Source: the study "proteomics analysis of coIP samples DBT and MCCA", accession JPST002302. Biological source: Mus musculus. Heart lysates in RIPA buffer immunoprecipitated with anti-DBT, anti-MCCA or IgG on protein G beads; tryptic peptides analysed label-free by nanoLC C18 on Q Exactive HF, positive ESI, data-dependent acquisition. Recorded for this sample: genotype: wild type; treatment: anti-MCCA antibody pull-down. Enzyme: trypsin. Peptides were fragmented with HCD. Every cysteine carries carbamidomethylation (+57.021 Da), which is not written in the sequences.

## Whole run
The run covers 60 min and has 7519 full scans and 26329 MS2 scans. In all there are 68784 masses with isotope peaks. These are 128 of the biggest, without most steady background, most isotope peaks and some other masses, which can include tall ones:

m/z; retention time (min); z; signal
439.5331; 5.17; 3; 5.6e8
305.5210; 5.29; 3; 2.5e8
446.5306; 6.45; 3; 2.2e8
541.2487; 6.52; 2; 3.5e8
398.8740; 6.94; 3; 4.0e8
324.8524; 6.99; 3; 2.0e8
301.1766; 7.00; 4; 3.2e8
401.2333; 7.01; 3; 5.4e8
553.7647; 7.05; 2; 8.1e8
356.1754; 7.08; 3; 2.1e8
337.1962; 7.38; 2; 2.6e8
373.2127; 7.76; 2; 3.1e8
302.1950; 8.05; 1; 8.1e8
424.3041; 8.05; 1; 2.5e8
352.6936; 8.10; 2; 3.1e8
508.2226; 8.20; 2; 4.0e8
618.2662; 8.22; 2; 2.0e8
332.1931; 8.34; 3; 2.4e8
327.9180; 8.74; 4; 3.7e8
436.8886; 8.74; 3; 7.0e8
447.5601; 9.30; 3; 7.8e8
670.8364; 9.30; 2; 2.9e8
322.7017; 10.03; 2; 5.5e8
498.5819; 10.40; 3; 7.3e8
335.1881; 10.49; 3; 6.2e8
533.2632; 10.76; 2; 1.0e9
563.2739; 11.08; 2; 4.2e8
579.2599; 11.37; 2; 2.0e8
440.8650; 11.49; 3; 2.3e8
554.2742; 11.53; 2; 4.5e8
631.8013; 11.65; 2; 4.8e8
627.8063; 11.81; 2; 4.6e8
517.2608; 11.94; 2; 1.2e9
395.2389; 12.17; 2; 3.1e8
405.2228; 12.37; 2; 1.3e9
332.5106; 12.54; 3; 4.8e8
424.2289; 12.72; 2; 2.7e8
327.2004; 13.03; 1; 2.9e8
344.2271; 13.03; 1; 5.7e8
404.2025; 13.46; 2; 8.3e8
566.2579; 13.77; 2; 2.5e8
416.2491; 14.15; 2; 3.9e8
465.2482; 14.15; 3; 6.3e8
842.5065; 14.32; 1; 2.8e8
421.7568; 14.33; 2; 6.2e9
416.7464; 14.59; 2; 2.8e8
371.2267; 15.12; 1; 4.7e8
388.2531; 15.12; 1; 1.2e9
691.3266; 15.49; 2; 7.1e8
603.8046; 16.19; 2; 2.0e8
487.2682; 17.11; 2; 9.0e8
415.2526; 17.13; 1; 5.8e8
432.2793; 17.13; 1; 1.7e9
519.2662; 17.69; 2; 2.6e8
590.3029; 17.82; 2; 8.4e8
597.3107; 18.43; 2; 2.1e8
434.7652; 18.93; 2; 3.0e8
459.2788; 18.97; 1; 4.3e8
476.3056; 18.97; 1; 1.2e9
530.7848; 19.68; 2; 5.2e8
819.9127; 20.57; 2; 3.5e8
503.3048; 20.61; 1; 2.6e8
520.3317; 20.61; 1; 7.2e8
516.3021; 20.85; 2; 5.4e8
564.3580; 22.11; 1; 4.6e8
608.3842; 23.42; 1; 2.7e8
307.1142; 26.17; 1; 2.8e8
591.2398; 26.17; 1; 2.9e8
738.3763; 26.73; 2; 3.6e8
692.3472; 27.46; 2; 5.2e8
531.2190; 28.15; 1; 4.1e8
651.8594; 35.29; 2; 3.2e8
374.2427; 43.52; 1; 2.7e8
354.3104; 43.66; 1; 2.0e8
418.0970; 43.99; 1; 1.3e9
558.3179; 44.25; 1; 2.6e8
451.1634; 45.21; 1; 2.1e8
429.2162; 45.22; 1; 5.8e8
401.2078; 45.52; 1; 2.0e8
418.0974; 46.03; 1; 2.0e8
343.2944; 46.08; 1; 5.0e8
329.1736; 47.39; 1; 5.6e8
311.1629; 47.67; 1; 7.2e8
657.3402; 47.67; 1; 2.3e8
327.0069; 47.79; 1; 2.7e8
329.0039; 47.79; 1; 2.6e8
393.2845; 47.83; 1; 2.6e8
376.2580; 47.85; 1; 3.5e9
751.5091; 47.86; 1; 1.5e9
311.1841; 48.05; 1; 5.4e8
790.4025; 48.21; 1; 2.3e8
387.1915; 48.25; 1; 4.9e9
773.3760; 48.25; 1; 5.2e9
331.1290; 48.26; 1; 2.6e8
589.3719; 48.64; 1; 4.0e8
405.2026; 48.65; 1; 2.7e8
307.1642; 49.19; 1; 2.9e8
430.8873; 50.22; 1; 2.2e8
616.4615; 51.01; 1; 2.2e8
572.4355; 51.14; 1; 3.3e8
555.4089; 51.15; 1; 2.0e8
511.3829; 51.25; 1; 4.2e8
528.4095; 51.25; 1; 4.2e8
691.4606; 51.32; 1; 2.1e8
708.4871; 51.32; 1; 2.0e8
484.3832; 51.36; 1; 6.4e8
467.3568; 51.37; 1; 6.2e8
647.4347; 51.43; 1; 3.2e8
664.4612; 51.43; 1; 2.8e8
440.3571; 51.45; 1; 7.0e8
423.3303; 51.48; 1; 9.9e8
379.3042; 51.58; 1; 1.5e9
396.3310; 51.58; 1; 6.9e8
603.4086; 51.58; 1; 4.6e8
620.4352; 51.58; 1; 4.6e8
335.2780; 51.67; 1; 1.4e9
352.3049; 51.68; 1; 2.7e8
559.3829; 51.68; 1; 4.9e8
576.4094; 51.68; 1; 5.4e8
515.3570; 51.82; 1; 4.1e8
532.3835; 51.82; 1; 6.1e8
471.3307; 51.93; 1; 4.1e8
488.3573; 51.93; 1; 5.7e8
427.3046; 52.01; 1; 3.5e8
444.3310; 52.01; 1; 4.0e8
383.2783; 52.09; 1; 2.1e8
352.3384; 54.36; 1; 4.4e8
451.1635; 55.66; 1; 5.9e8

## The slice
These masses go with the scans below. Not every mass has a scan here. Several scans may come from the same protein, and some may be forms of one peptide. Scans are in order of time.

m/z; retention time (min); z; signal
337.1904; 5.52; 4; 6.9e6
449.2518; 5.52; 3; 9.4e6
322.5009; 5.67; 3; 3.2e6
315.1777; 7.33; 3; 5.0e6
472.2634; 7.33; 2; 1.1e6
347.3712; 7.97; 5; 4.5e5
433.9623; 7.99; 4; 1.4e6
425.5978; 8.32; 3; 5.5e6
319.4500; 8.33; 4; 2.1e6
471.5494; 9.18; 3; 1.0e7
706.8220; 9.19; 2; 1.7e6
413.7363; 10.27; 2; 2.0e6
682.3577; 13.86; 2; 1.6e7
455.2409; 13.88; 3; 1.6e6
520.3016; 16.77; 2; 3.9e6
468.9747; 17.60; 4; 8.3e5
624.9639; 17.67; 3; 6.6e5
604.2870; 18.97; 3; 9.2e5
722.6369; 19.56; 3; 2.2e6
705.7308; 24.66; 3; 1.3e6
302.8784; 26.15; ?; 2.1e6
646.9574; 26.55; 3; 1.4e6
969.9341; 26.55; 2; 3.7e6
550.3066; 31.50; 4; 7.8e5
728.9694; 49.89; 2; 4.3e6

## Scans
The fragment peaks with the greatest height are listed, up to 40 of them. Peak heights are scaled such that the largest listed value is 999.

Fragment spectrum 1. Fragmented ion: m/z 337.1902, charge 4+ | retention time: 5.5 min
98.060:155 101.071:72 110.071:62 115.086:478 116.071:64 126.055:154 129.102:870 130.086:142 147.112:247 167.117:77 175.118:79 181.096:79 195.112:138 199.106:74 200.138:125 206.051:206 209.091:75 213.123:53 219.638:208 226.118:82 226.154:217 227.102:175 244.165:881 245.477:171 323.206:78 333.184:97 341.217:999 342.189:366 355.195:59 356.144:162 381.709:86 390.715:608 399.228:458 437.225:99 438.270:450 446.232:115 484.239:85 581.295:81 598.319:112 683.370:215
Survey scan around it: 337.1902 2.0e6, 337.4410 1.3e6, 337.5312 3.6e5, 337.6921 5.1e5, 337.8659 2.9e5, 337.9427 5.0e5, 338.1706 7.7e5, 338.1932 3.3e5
ID: AKKPEEPQPPPK (99%)
Fragment annotation: 341.217 = y3 | 244.165 = y2 | 129.102 = y1-H2O | 390.715 = b7++ | 438.270 = y4 | 342.189 = b6++ | 147.112 = y1 | 226.154 = y2-H2O | 683.370 = b6 | 219.638 = y4++ | 227.102 = internal PE | 356.144 = internal PEE | 130.086 = y1-NH3 | 195.112 = internal PP | 200.138 = b2 | 446.232 = b8-NH3++ | 333.184 = b6-H2O++ | 381.709 = b7-H2O++ | 484.239 = internal KPEE | 226.118 = internal PQ | 323.206 = y3-H2O | 167.117 = internal PP-CO | 209.091 = internal PE-H2O | 199.106 = internal PE-CO | 101.071 = Q immonium | 355.195 = internal KPE

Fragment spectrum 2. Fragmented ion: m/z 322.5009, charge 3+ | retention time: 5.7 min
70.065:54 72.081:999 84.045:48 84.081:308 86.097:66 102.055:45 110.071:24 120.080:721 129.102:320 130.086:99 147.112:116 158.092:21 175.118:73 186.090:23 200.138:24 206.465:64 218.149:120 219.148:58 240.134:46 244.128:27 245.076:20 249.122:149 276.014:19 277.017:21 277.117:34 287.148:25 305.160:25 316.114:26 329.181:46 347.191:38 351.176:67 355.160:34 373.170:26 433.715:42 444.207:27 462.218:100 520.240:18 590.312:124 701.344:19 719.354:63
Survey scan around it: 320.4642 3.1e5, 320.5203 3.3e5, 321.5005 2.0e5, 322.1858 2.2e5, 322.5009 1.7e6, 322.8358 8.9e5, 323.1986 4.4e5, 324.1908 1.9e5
ID: VFEKDEAK (99%)
Fragment annotation: 72.081 = V immonium | 120.080 = F immonium | 129.102 = y1-H2O | 84.081 = K-NH3 immonium | 249.122 = internal FE-CO | 590.312 = y5 | 218.149 = y2 | 147.112 = y1 | 462.218 = y4 | 130.086 = y1-NH3 | 351.176 = y6-H2O++ | 719.354 = y6 | 219.148 = a2 | 84.045 = E-H2O immonium | 329.181 = y3-H2O | 102.055 = E immonium | 433.715 = y7++ | 347.191 = y3 | 277.117 = internal FE | 355.160 = internal EKD-H2O | 444.207 = y4-H2O | 244.128 = b4-NH3++ | 373.170 = internal EKD | 316.114 = internal DEA | 287.148 = y5-NH3++ | 200.138 = y2-H2O | 245.076 = internal DE | 701.344 = y6-H2O | 520.240 = internal FEKD

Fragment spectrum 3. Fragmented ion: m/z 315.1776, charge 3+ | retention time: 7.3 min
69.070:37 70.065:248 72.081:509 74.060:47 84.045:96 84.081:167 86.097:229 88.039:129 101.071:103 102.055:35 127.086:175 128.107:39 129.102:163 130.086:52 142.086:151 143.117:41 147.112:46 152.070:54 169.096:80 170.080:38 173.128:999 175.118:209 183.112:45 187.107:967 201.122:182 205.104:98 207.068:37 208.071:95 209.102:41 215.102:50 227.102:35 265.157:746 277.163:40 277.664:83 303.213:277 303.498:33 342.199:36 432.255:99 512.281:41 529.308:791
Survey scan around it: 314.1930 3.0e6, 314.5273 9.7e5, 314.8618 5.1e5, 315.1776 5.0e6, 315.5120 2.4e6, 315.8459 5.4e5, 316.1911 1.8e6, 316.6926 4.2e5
ID: DVTVPEKR (99%)
Fragment annotation: 173.128 = internal VT-CO | 187.107 = a2 | 529.308 = y4 | 265.157 = y4++ | 72.081 = V immonium | 303.213 = y2 | 70.065 = P immonium | 175.118 = y1 | 201.122 = internal VT | 84.081 = K-NH3 immonium | 88.039 = a1 | 432.255 = y3 | 84.045 = E-H2O immonium | 215.102 = b2 | 74.060 = T immonium | 183.112 = internal VT-H2O | 102.055 = E immonium | 227.102 = internal PE

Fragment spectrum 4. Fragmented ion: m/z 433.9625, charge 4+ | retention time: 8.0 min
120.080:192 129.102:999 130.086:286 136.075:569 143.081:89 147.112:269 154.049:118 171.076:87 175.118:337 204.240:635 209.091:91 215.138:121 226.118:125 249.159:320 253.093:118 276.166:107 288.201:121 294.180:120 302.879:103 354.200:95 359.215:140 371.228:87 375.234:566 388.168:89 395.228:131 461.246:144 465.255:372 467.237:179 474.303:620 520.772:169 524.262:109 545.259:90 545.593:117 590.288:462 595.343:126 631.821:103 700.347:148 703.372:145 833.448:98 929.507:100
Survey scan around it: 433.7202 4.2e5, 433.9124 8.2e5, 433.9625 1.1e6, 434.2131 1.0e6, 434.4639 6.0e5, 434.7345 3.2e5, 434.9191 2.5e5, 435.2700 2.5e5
ID: VSM[+15.9949]HDEGKTHSITFK (99%)
Fragment annotation: 129.102 = y1-H2O | 130.086 = y1-NH3 | 147.112 = y1 | 120.080 = F immonium | 467.237 = y12+++ | 700.347 = y12++ | 395.228 = y3 | 595.343 = y5 | 294.180 = y2 | 545.593 = y14+++ iso1 | 631.821 = y11++ | 833.448 = y7 | 545.259 = y14+++

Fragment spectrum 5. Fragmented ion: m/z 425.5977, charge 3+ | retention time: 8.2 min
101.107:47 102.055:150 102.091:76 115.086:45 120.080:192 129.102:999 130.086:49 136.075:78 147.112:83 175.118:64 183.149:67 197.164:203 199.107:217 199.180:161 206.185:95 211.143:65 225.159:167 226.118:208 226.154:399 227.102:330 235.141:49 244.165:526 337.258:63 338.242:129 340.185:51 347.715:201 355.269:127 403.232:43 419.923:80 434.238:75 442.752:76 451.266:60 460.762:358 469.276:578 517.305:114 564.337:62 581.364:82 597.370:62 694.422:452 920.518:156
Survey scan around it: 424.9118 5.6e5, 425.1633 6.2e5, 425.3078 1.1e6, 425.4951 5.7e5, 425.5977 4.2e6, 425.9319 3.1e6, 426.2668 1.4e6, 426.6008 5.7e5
ID: KLLPEPKPQPK (99%)
Fragment annotation: 129.102 = y1-H2O | 469.276 = y4 | 244.165 = y2 | 694.422 = y6 | 226.154 = y2-H2O | 460.762 = y8++ | 227.102 = internal PE | 199.107 = internal PE-CO | 226.118 = internal PQ | 347.715 = y6++ | 225.159 = b2-NH3 | 920.518 = y8 | 102.055 = E immonium | 338.242 = b3-NH3 | 355.269 = b3 | 517.305 = y9++ | 147.112 = y1 | 581.364 = b5 | 419.923 = prec-NH3+++ | 183.149 = internal LP-CO | 211.143 = internal LP | 337.258 = b3-H2O | 564.337 = b5-NH3 | 597.370 = y5 | 451.266 = y4-H2O | 340.185 = internal LPE | 130.086 = y1-NH3 | 235.141 = y4++ | 101.107 = a1 | 403.232 = y7-H2O++

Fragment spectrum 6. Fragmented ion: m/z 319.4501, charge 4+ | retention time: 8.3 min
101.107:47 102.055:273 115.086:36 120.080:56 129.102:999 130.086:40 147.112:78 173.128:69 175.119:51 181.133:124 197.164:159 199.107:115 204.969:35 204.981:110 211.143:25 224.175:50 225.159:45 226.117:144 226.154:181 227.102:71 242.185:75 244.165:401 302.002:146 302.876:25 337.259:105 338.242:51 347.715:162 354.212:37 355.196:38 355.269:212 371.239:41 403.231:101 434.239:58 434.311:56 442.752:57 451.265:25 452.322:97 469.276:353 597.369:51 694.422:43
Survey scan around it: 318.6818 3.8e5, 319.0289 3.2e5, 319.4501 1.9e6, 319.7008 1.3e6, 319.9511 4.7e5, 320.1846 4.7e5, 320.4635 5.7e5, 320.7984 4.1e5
The same neutral mass as scan 5, in a different charge state and at about the same time. Shared peaks include that scan's b3, y1, y2, y4, y5, y6 and y6++.
ID: KLLPEPKPQPK (99%)
Fragment annotation: 129.102 = y1-H2O | 244.165 = y2 | 469.276 = y4 | 102.055 = E immonium | 355.269 = b3 | 226.154 = y2-H2O | 347.715 = y6++ | 226.117 = internal PQ | 199.107 = internal PE-CO | 337.259 = b3-H2O | 403.231 = y7-H2O++ | 452.322 = b4 | 147.112 = y1 | 242.185 = b2 | 227.102 = internal PE | 434.311 = b4-H2O | 597.369 = y5 | 338.242 = b3-NH3 | 224.175 = b2-H2O | 101.107 = a1 | 225.159 = b2-NH3 | 694.422 = y6 | 130.086 = y1-NH3 | 355.196 = y3-NH3 | 354.212 = y3-H2O | 451.265 = y4-H2O | 211.143 = internal LP

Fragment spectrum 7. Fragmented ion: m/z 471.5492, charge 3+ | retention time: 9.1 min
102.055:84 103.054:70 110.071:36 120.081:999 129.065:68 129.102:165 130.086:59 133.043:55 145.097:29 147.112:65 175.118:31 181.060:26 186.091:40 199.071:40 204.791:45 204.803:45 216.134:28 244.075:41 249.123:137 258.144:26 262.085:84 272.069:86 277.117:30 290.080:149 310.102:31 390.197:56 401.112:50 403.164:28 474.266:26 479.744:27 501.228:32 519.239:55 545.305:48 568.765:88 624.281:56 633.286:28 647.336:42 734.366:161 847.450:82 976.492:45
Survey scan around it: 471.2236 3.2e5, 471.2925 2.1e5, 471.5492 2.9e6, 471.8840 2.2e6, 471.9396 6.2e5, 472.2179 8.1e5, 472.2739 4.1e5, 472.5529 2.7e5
ID: FECEISKENEK (99%)
Fragment annotation: 120.081 = F immonium | 129.102 = y1-H2O | 734.366 = y6 | 290.080 = internal EC | 249.123 = a2 | 568.765 = y9++ | 272.069 = internal EC-H2O | 262.085 = internal EC-CO | 102.055 = E immonium | 847.450 = y7 | 147.112 = y1 | 130.086 = y1-NH3 | 390.197 = y3 | 624.281 = y10-H2O++ | 519.239 = y4 | 133.043 = C(cam) immonium | 976.492 = y8 | 647.336 = y5 | 501.228 = y4-H2O | 277.117 = b2 | 633.286 = y10++ | 216.134 = internal SK | 403.164 = internal CEI | 479.744 = y8-H2O++ | 258.144 = y2-H2O

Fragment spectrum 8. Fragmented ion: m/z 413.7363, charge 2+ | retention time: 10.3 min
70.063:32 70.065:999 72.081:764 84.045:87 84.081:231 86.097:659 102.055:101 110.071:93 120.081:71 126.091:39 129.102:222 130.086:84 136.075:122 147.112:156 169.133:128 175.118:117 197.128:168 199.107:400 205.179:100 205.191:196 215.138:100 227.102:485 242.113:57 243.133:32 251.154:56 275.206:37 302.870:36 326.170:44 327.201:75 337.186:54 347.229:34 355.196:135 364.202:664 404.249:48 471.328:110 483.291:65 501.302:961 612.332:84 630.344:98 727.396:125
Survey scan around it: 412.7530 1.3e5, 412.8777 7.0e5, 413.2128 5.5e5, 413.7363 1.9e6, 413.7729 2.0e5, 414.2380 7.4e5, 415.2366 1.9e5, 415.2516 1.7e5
ID: VPEEPKK (90%); alternatively VPEPEKK (5%)
The peaks leave doubt about the order of one residue pair.
Fragment annotation (first sequence): 70.065 = P immonium | 501.302 = y4 | 72.081 = V immonium | 364.202 = y6++ | 227.102 = internal PE | 199.107 = internal PE-CO | 84.081 = K-NH3 immonium | 129.102 = y1-H2O | 197.128 = b2 | 147.112 = y1 | 355.196 = y6-H2O++ | 169.133 = a2 | 727.396 = y6 | 102.055 = E immonium | 630.344 = y5 | 84.045 = E-H2O immonium | 612.332 = y5-H2O | 130.086 = y1-NH3 | 483.291 = y4-H2O | 251.154 = y4++ | 326.170 = b3 | 275.206 = y2

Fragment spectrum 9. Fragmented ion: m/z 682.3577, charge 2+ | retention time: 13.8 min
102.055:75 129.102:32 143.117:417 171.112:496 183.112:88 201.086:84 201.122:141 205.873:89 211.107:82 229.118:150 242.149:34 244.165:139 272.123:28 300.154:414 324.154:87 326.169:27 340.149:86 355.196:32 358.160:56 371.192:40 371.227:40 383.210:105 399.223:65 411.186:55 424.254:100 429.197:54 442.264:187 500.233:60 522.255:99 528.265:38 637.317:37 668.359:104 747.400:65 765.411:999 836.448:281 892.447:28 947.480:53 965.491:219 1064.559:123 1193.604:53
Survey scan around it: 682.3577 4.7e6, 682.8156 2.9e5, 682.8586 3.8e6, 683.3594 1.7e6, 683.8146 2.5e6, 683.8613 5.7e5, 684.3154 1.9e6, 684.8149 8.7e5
ID: AVEVEAPPEPTPK (99%)
Fragment annotation: 765.411 = y7 | 171.112 = b2 | 143.117 = a2 | 300.154 = b3 | 836.448 = y8 | 965.491 = y9 | 442.264 = y4 | 229.118 = internal VE | 201.122 = internal VE-CO | 244.165 = y2 | 1064.559 = y10 | 383.210 = y7++ | 668.359 = y6 | 424.254 = y4-H2O | 522.255 = internal PPEPT | 324.154 = internal PPE | 340.149 = internal EVE-H2O | 201.086 = internal EA | 211.107 = internal VE-H2O | 102.055 = E immonium | 399.223 = b4 | 747.400 = y7-H2O | 358.160 = internal EVE | 429.197 = internal EVEA | 1193.604 = y11 | 947.480 = y9-H2O | 371.227 = a4 | 528.265 = b5 | 129.102 = y1-H2O | 326.169 = y6-NH3++

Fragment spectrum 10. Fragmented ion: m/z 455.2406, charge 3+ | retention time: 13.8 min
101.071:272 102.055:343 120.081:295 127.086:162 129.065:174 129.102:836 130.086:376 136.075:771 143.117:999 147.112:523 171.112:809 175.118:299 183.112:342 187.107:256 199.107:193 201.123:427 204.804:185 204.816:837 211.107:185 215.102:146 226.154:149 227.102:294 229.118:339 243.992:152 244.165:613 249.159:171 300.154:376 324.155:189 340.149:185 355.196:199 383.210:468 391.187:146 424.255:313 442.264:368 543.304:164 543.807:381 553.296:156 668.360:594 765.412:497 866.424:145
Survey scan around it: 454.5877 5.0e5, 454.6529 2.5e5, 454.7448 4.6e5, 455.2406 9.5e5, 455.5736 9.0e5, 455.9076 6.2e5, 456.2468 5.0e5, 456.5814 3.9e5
The same neutral mass as scan 9, in a different charge state and at about the same time. Recurring here: scan 9's b2, b3, y2, y4, y6, y7 and y7++.
ID: AVEVEAPPEPTPK (99%)
Fragment annotation: 143.117 = a2 | 129.102 = y1-H2O | 171.112 = b2 | 244.165 = y2 | 668.360 = y6 | 147.112 = y1 | 765.412 = y7 | 383.210 = y7++ | 201.123 = internal VE-CO | 300.154 = b3 | 130.086 = y1-NH3 | 442.264 = y4 | 102.055 = E immonium | 229.118 = internal VE | 424.255 = y4-H2O | 227.102 = internal PE | 199.107 = internal PT | 324.155 = internal PPE | 211.107 = internal VE-H2O | 553.296 = y5-H2O | 226.154 = y2-H2O

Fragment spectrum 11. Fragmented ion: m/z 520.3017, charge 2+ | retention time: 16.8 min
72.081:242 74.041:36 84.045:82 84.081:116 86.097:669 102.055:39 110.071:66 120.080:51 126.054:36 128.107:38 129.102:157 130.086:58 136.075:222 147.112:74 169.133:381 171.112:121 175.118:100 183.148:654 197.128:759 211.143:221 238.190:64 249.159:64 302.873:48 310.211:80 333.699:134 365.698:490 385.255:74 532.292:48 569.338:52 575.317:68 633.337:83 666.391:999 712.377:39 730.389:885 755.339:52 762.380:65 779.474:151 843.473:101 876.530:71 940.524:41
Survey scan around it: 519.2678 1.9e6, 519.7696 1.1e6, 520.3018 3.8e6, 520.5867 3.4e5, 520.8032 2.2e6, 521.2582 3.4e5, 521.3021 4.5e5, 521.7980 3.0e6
ID: VPIPTM[+15.9949]PIR (99%)
Fragment annotation: 666.391 = y6-CH4SO | 730.389 = y6 | 197.128 = b2 | 86.097 = L/I immonium | 183.148 = internal PI-CO | 365.698 = y6++ | 169.133 = a2 | 72.081 = V immonium | 211.143 = internal PI | 779.474 = y7-CH4SO | 333.699 = y6-CH4SO++ | 843.473 = y7 | 175.118 = y1 | 633.337 = y5 | 310.211 = b3 | 385.255 = y3 | 876.530 = y8-CH4SO | 569.338 = y5-CH4SO | 532.292 = y4 | 940.524 = y8 | 712.377 = y6-H2O

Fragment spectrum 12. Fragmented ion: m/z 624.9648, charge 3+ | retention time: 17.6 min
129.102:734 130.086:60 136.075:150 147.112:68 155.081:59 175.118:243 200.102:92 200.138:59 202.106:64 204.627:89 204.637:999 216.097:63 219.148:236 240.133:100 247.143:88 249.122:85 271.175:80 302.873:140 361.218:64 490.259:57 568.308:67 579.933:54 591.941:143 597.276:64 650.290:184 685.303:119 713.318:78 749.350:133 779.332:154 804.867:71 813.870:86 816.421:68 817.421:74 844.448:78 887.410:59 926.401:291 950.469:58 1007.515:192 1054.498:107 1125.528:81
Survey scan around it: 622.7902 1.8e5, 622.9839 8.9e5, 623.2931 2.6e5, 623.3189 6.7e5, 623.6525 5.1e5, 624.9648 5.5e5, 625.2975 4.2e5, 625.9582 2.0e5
Against scan 2, the neutral mass is about 907.39 Da heavier. Shifted by that mass, divided by the ion's charge: scan 2's y1 to 1054.498 (y8 here), y2 to 1125.528 (y9 here), y7++ to 887.410 (y14++ here).
ID: VFEKDEAKFECEVSR (99%)
Fragment annotation: 926.401 = y7 | 175.118 = y1 | 219.148 = a2 | 650.290 = y5 | 779.332 = y6 | 591.941 = y14+++ | 749.350 = y12++ | 685.303 = y11++ | 1054.498 = y8 | 247.143 = b2 | 813.870 = y13++ | 1125.528 = y9 | 804.867 = y13-H2O++ | 361.218 = y3 | 887.410 = y14++ | 490.259 = y4

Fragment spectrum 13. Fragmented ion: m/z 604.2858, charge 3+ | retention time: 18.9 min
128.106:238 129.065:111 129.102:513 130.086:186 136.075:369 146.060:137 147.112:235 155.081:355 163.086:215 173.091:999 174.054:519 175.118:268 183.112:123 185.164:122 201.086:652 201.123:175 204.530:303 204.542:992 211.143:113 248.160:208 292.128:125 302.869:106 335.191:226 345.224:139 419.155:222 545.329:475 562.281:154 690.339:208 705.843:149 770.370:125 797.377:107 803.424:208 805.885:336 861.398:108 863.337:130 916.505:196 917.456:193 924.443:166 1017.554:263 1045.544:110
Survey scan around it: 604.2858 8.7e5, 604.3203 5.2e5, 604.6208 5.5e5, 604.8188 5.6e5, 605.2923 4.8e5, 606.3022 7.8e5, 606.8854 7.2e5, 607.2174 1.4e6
ID: AEAEW[+31.9898]FKENEPLSTK (85%)
Fragment annotation: 173.091 = a2 | 201.086 = b2 | 129.102 = y1-H2O | 545.329 = y5 | 805.885 = y13++ | 147.112 = y1 | 335.191 = y3 | 419.155 = internal AEW[+31.9898] | 248.160 = y2 | 917.456 = y8 | 130.086 = y1-NH3 | 705.843 = y11++ | 770.370 = y12++ | 1045.544 = y9 | 861.398 = y14-H2O++ | 797.377 = y13-NH3++

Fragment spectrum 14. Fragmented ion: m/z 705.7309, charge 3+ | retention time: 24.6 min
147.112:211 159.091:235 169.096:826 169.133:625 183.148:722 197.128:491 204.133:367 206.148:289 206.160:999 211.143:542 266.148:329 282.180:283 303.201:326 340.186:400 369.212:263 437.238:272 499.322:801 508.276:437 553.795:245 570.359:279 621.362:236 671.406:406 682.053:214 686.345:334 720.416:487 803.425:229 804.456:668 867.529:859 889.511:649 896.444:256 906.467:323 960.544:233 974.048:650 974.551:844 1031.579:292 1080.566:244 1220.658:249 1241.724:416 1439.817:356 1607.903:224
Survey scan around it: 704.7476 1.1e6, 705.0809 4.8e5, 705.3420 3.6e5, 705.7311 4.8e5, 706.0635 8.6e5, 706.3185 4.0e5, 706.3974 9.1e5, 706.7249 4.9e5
ID: none found

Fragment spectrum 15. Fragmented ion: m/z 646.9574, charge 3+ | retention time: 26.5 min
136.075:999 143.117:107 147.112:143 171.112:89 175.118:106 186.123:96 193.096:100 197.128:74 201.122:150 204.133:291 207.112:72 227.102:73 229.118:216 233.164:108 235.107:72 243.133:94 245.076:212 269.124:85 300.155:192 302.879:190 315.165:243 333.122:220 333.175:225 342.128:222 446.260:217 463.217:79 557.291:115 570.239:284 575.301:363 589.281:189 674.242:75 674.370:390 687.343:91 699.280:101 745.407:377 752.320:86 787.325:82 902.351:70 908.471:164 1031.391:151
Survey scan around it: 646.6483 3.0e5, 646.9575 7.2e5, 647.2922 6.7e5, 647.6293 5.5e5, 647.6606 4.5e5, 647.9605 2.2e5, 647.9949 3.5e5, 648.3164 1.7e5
ID: NAM[+15.9949]PEDIDEYAVEIEGK (99%)
Fragment annotation: 136.075 = Y immonium | 674.370 = y6 | 745.407 = y7 | 575.301 = y5 | 204.133 = y2 | 570.239 = internal PEDID | 315.165 = y3-H2O | 333.175 = y3 | 342.128 = internal PED | 333.122 = b3 | 446.260 = y4 | 229.118 = internal DI | 245.076 = internal ED | 300.155 = internal AVE | 908.471 = y8 | 1031.391 = b9 | 201.122 = internal DI-CO | 147.112 = y1 | 557.291 = y5-H2O | 143.117 = internal AV-CO | 699.280 = internal PEDIDE | 186.123 = y2-H2O | 243.133 = internal EI | 171.112 = internal AV | 269.124 = b3-CH4SO | 787.325 = b7 | 463.217 = internal EYAV | 674.242 = b6 | 227.102 = internal PE | 207.112 = internal YA-CO | 235.107 = internal YA | 902.351 = b8

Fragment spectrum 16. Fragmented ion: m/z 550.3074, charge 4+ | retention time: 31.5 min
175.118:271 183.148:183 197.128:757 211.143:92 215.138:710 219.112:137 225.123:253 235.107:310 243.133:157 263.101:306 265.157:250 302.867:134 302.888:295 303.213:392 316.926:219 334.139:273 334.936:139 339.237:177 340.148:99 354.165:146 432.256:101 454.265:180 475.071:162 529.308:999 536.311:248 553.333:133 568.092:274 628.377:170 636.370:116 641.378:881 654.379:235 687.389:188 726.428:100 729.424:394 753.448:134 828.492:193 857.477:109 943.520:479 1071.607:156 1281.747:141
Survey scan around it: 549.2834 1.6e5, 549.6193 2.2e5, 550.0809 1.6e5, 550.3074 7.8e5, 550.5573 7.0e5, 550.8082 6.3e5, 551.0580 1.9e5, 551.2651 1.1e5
Compared with scan 3, this peptide measures about 1254.69 Da heavier. Shared peaks include scan 3's y1, y2, y3, y4 and y4++.
ID: EIELDFAVPLKDVTVPEKR (99%)
Fragment annotation: 529.308 = y4 | 641.378 = y11++ | 197.128 = internal VP | 215.138 = a2 | 943.520 = y8 | 729.424 = y6 | 303.213 = y2 | 235.107 = internal DF-CO | 263.101 = internal DF | 334.139 = internal DFA | 175.118 = y1 | 225.123 = b2-H2O | 265.157 = y4++ | 536.311 = y9++ | 654.379 = internal PLKDVT | 828.492 = y7 | 183.148 = internal PL-CO | 454.265 = internal PLKD | 339.237 = internal PLK | 628.377 = y5 | 243.133 = b2 | 1071.607 = y9 | 354.165 = b3-H2O | 1281.747 = y11 | 219.112 = internal FA | 553.333 = internal PLKDV | 857.477 = y15++ | 432.256 = y3 | 726.428 = y13++ | 211.143 = internal PL

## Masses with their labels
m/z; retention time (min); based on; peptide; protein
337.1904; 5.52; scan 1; AKKPEEPQPPPK; Ttn
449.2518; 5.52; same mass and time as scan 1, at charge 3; AKKPEEPQPPPK; Ttn
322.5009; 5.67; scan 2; VFEKDEAK; Ttn
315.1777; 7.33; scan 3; DVTVPEKR; Ttn
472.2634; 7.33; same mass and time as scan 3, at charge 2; DVTVPEKR; Ttn
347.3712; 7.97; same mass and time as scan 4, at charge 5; VSM[+15.9949]HDEGKTHSITFK; Ttn
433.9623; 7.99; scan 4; VSM[+15.9949]HDEGKTHSITFK; Ttn
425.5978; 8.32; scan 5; KLLPEPKPQPK; Ttn
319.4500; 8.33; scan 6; KLLPEPKPQPK; Ttn
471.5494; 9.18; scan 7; FECEISKENEK; Ttn
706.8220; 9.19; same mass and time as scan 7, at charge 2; FECEISKENEK; Ttn
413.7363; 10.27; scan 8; VPEEPKK; Ttn
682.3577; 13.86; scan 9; AVEVEAPPEPTPK; Ttn
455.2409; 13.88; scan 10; AVEVEAPPEPTPK; Ttn
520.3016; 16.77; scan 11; VPIPTM[+15.9949]PIR; Ttn
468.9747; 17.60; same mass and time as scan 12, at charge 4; VFEKDEAKFECEVSR; Ttn
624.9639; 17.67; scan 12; VFEKDEAKFECEVSR; Ttn
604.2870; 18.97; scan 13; AEAEW[+31.9898]FKENEPLSTK; Ttn
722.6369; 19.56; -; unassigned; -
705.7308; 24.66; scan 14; unassigned; -
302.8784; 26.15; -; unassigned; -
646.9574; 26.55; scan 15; NAM[+15.9949]PEDIDEYAVEIEGK; Ttn
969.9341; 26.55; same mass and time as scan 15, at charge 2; NAM[+15.9949]PEDIDEYAVEIEGK; Ttn
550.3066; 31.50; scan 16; EIELDFAVPLKDVTVPEKR; Ttn
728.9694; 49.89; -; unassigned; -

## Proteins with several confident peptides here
- Scans 1, 2, 3, 4, 5, 6, 7, 8, 9, 10, 11, 12, 13, 15 and 16: 13 peptides of Titin (Ttn, A2ASS6). These scans cover residues 9830-9838, 10537-10543, 12725-12735, 12763-12787, 13157-13173, 13272-13290, 13640-13654, 13763-13777, 14182-14192 and 14818-14832 of its 35213 residues.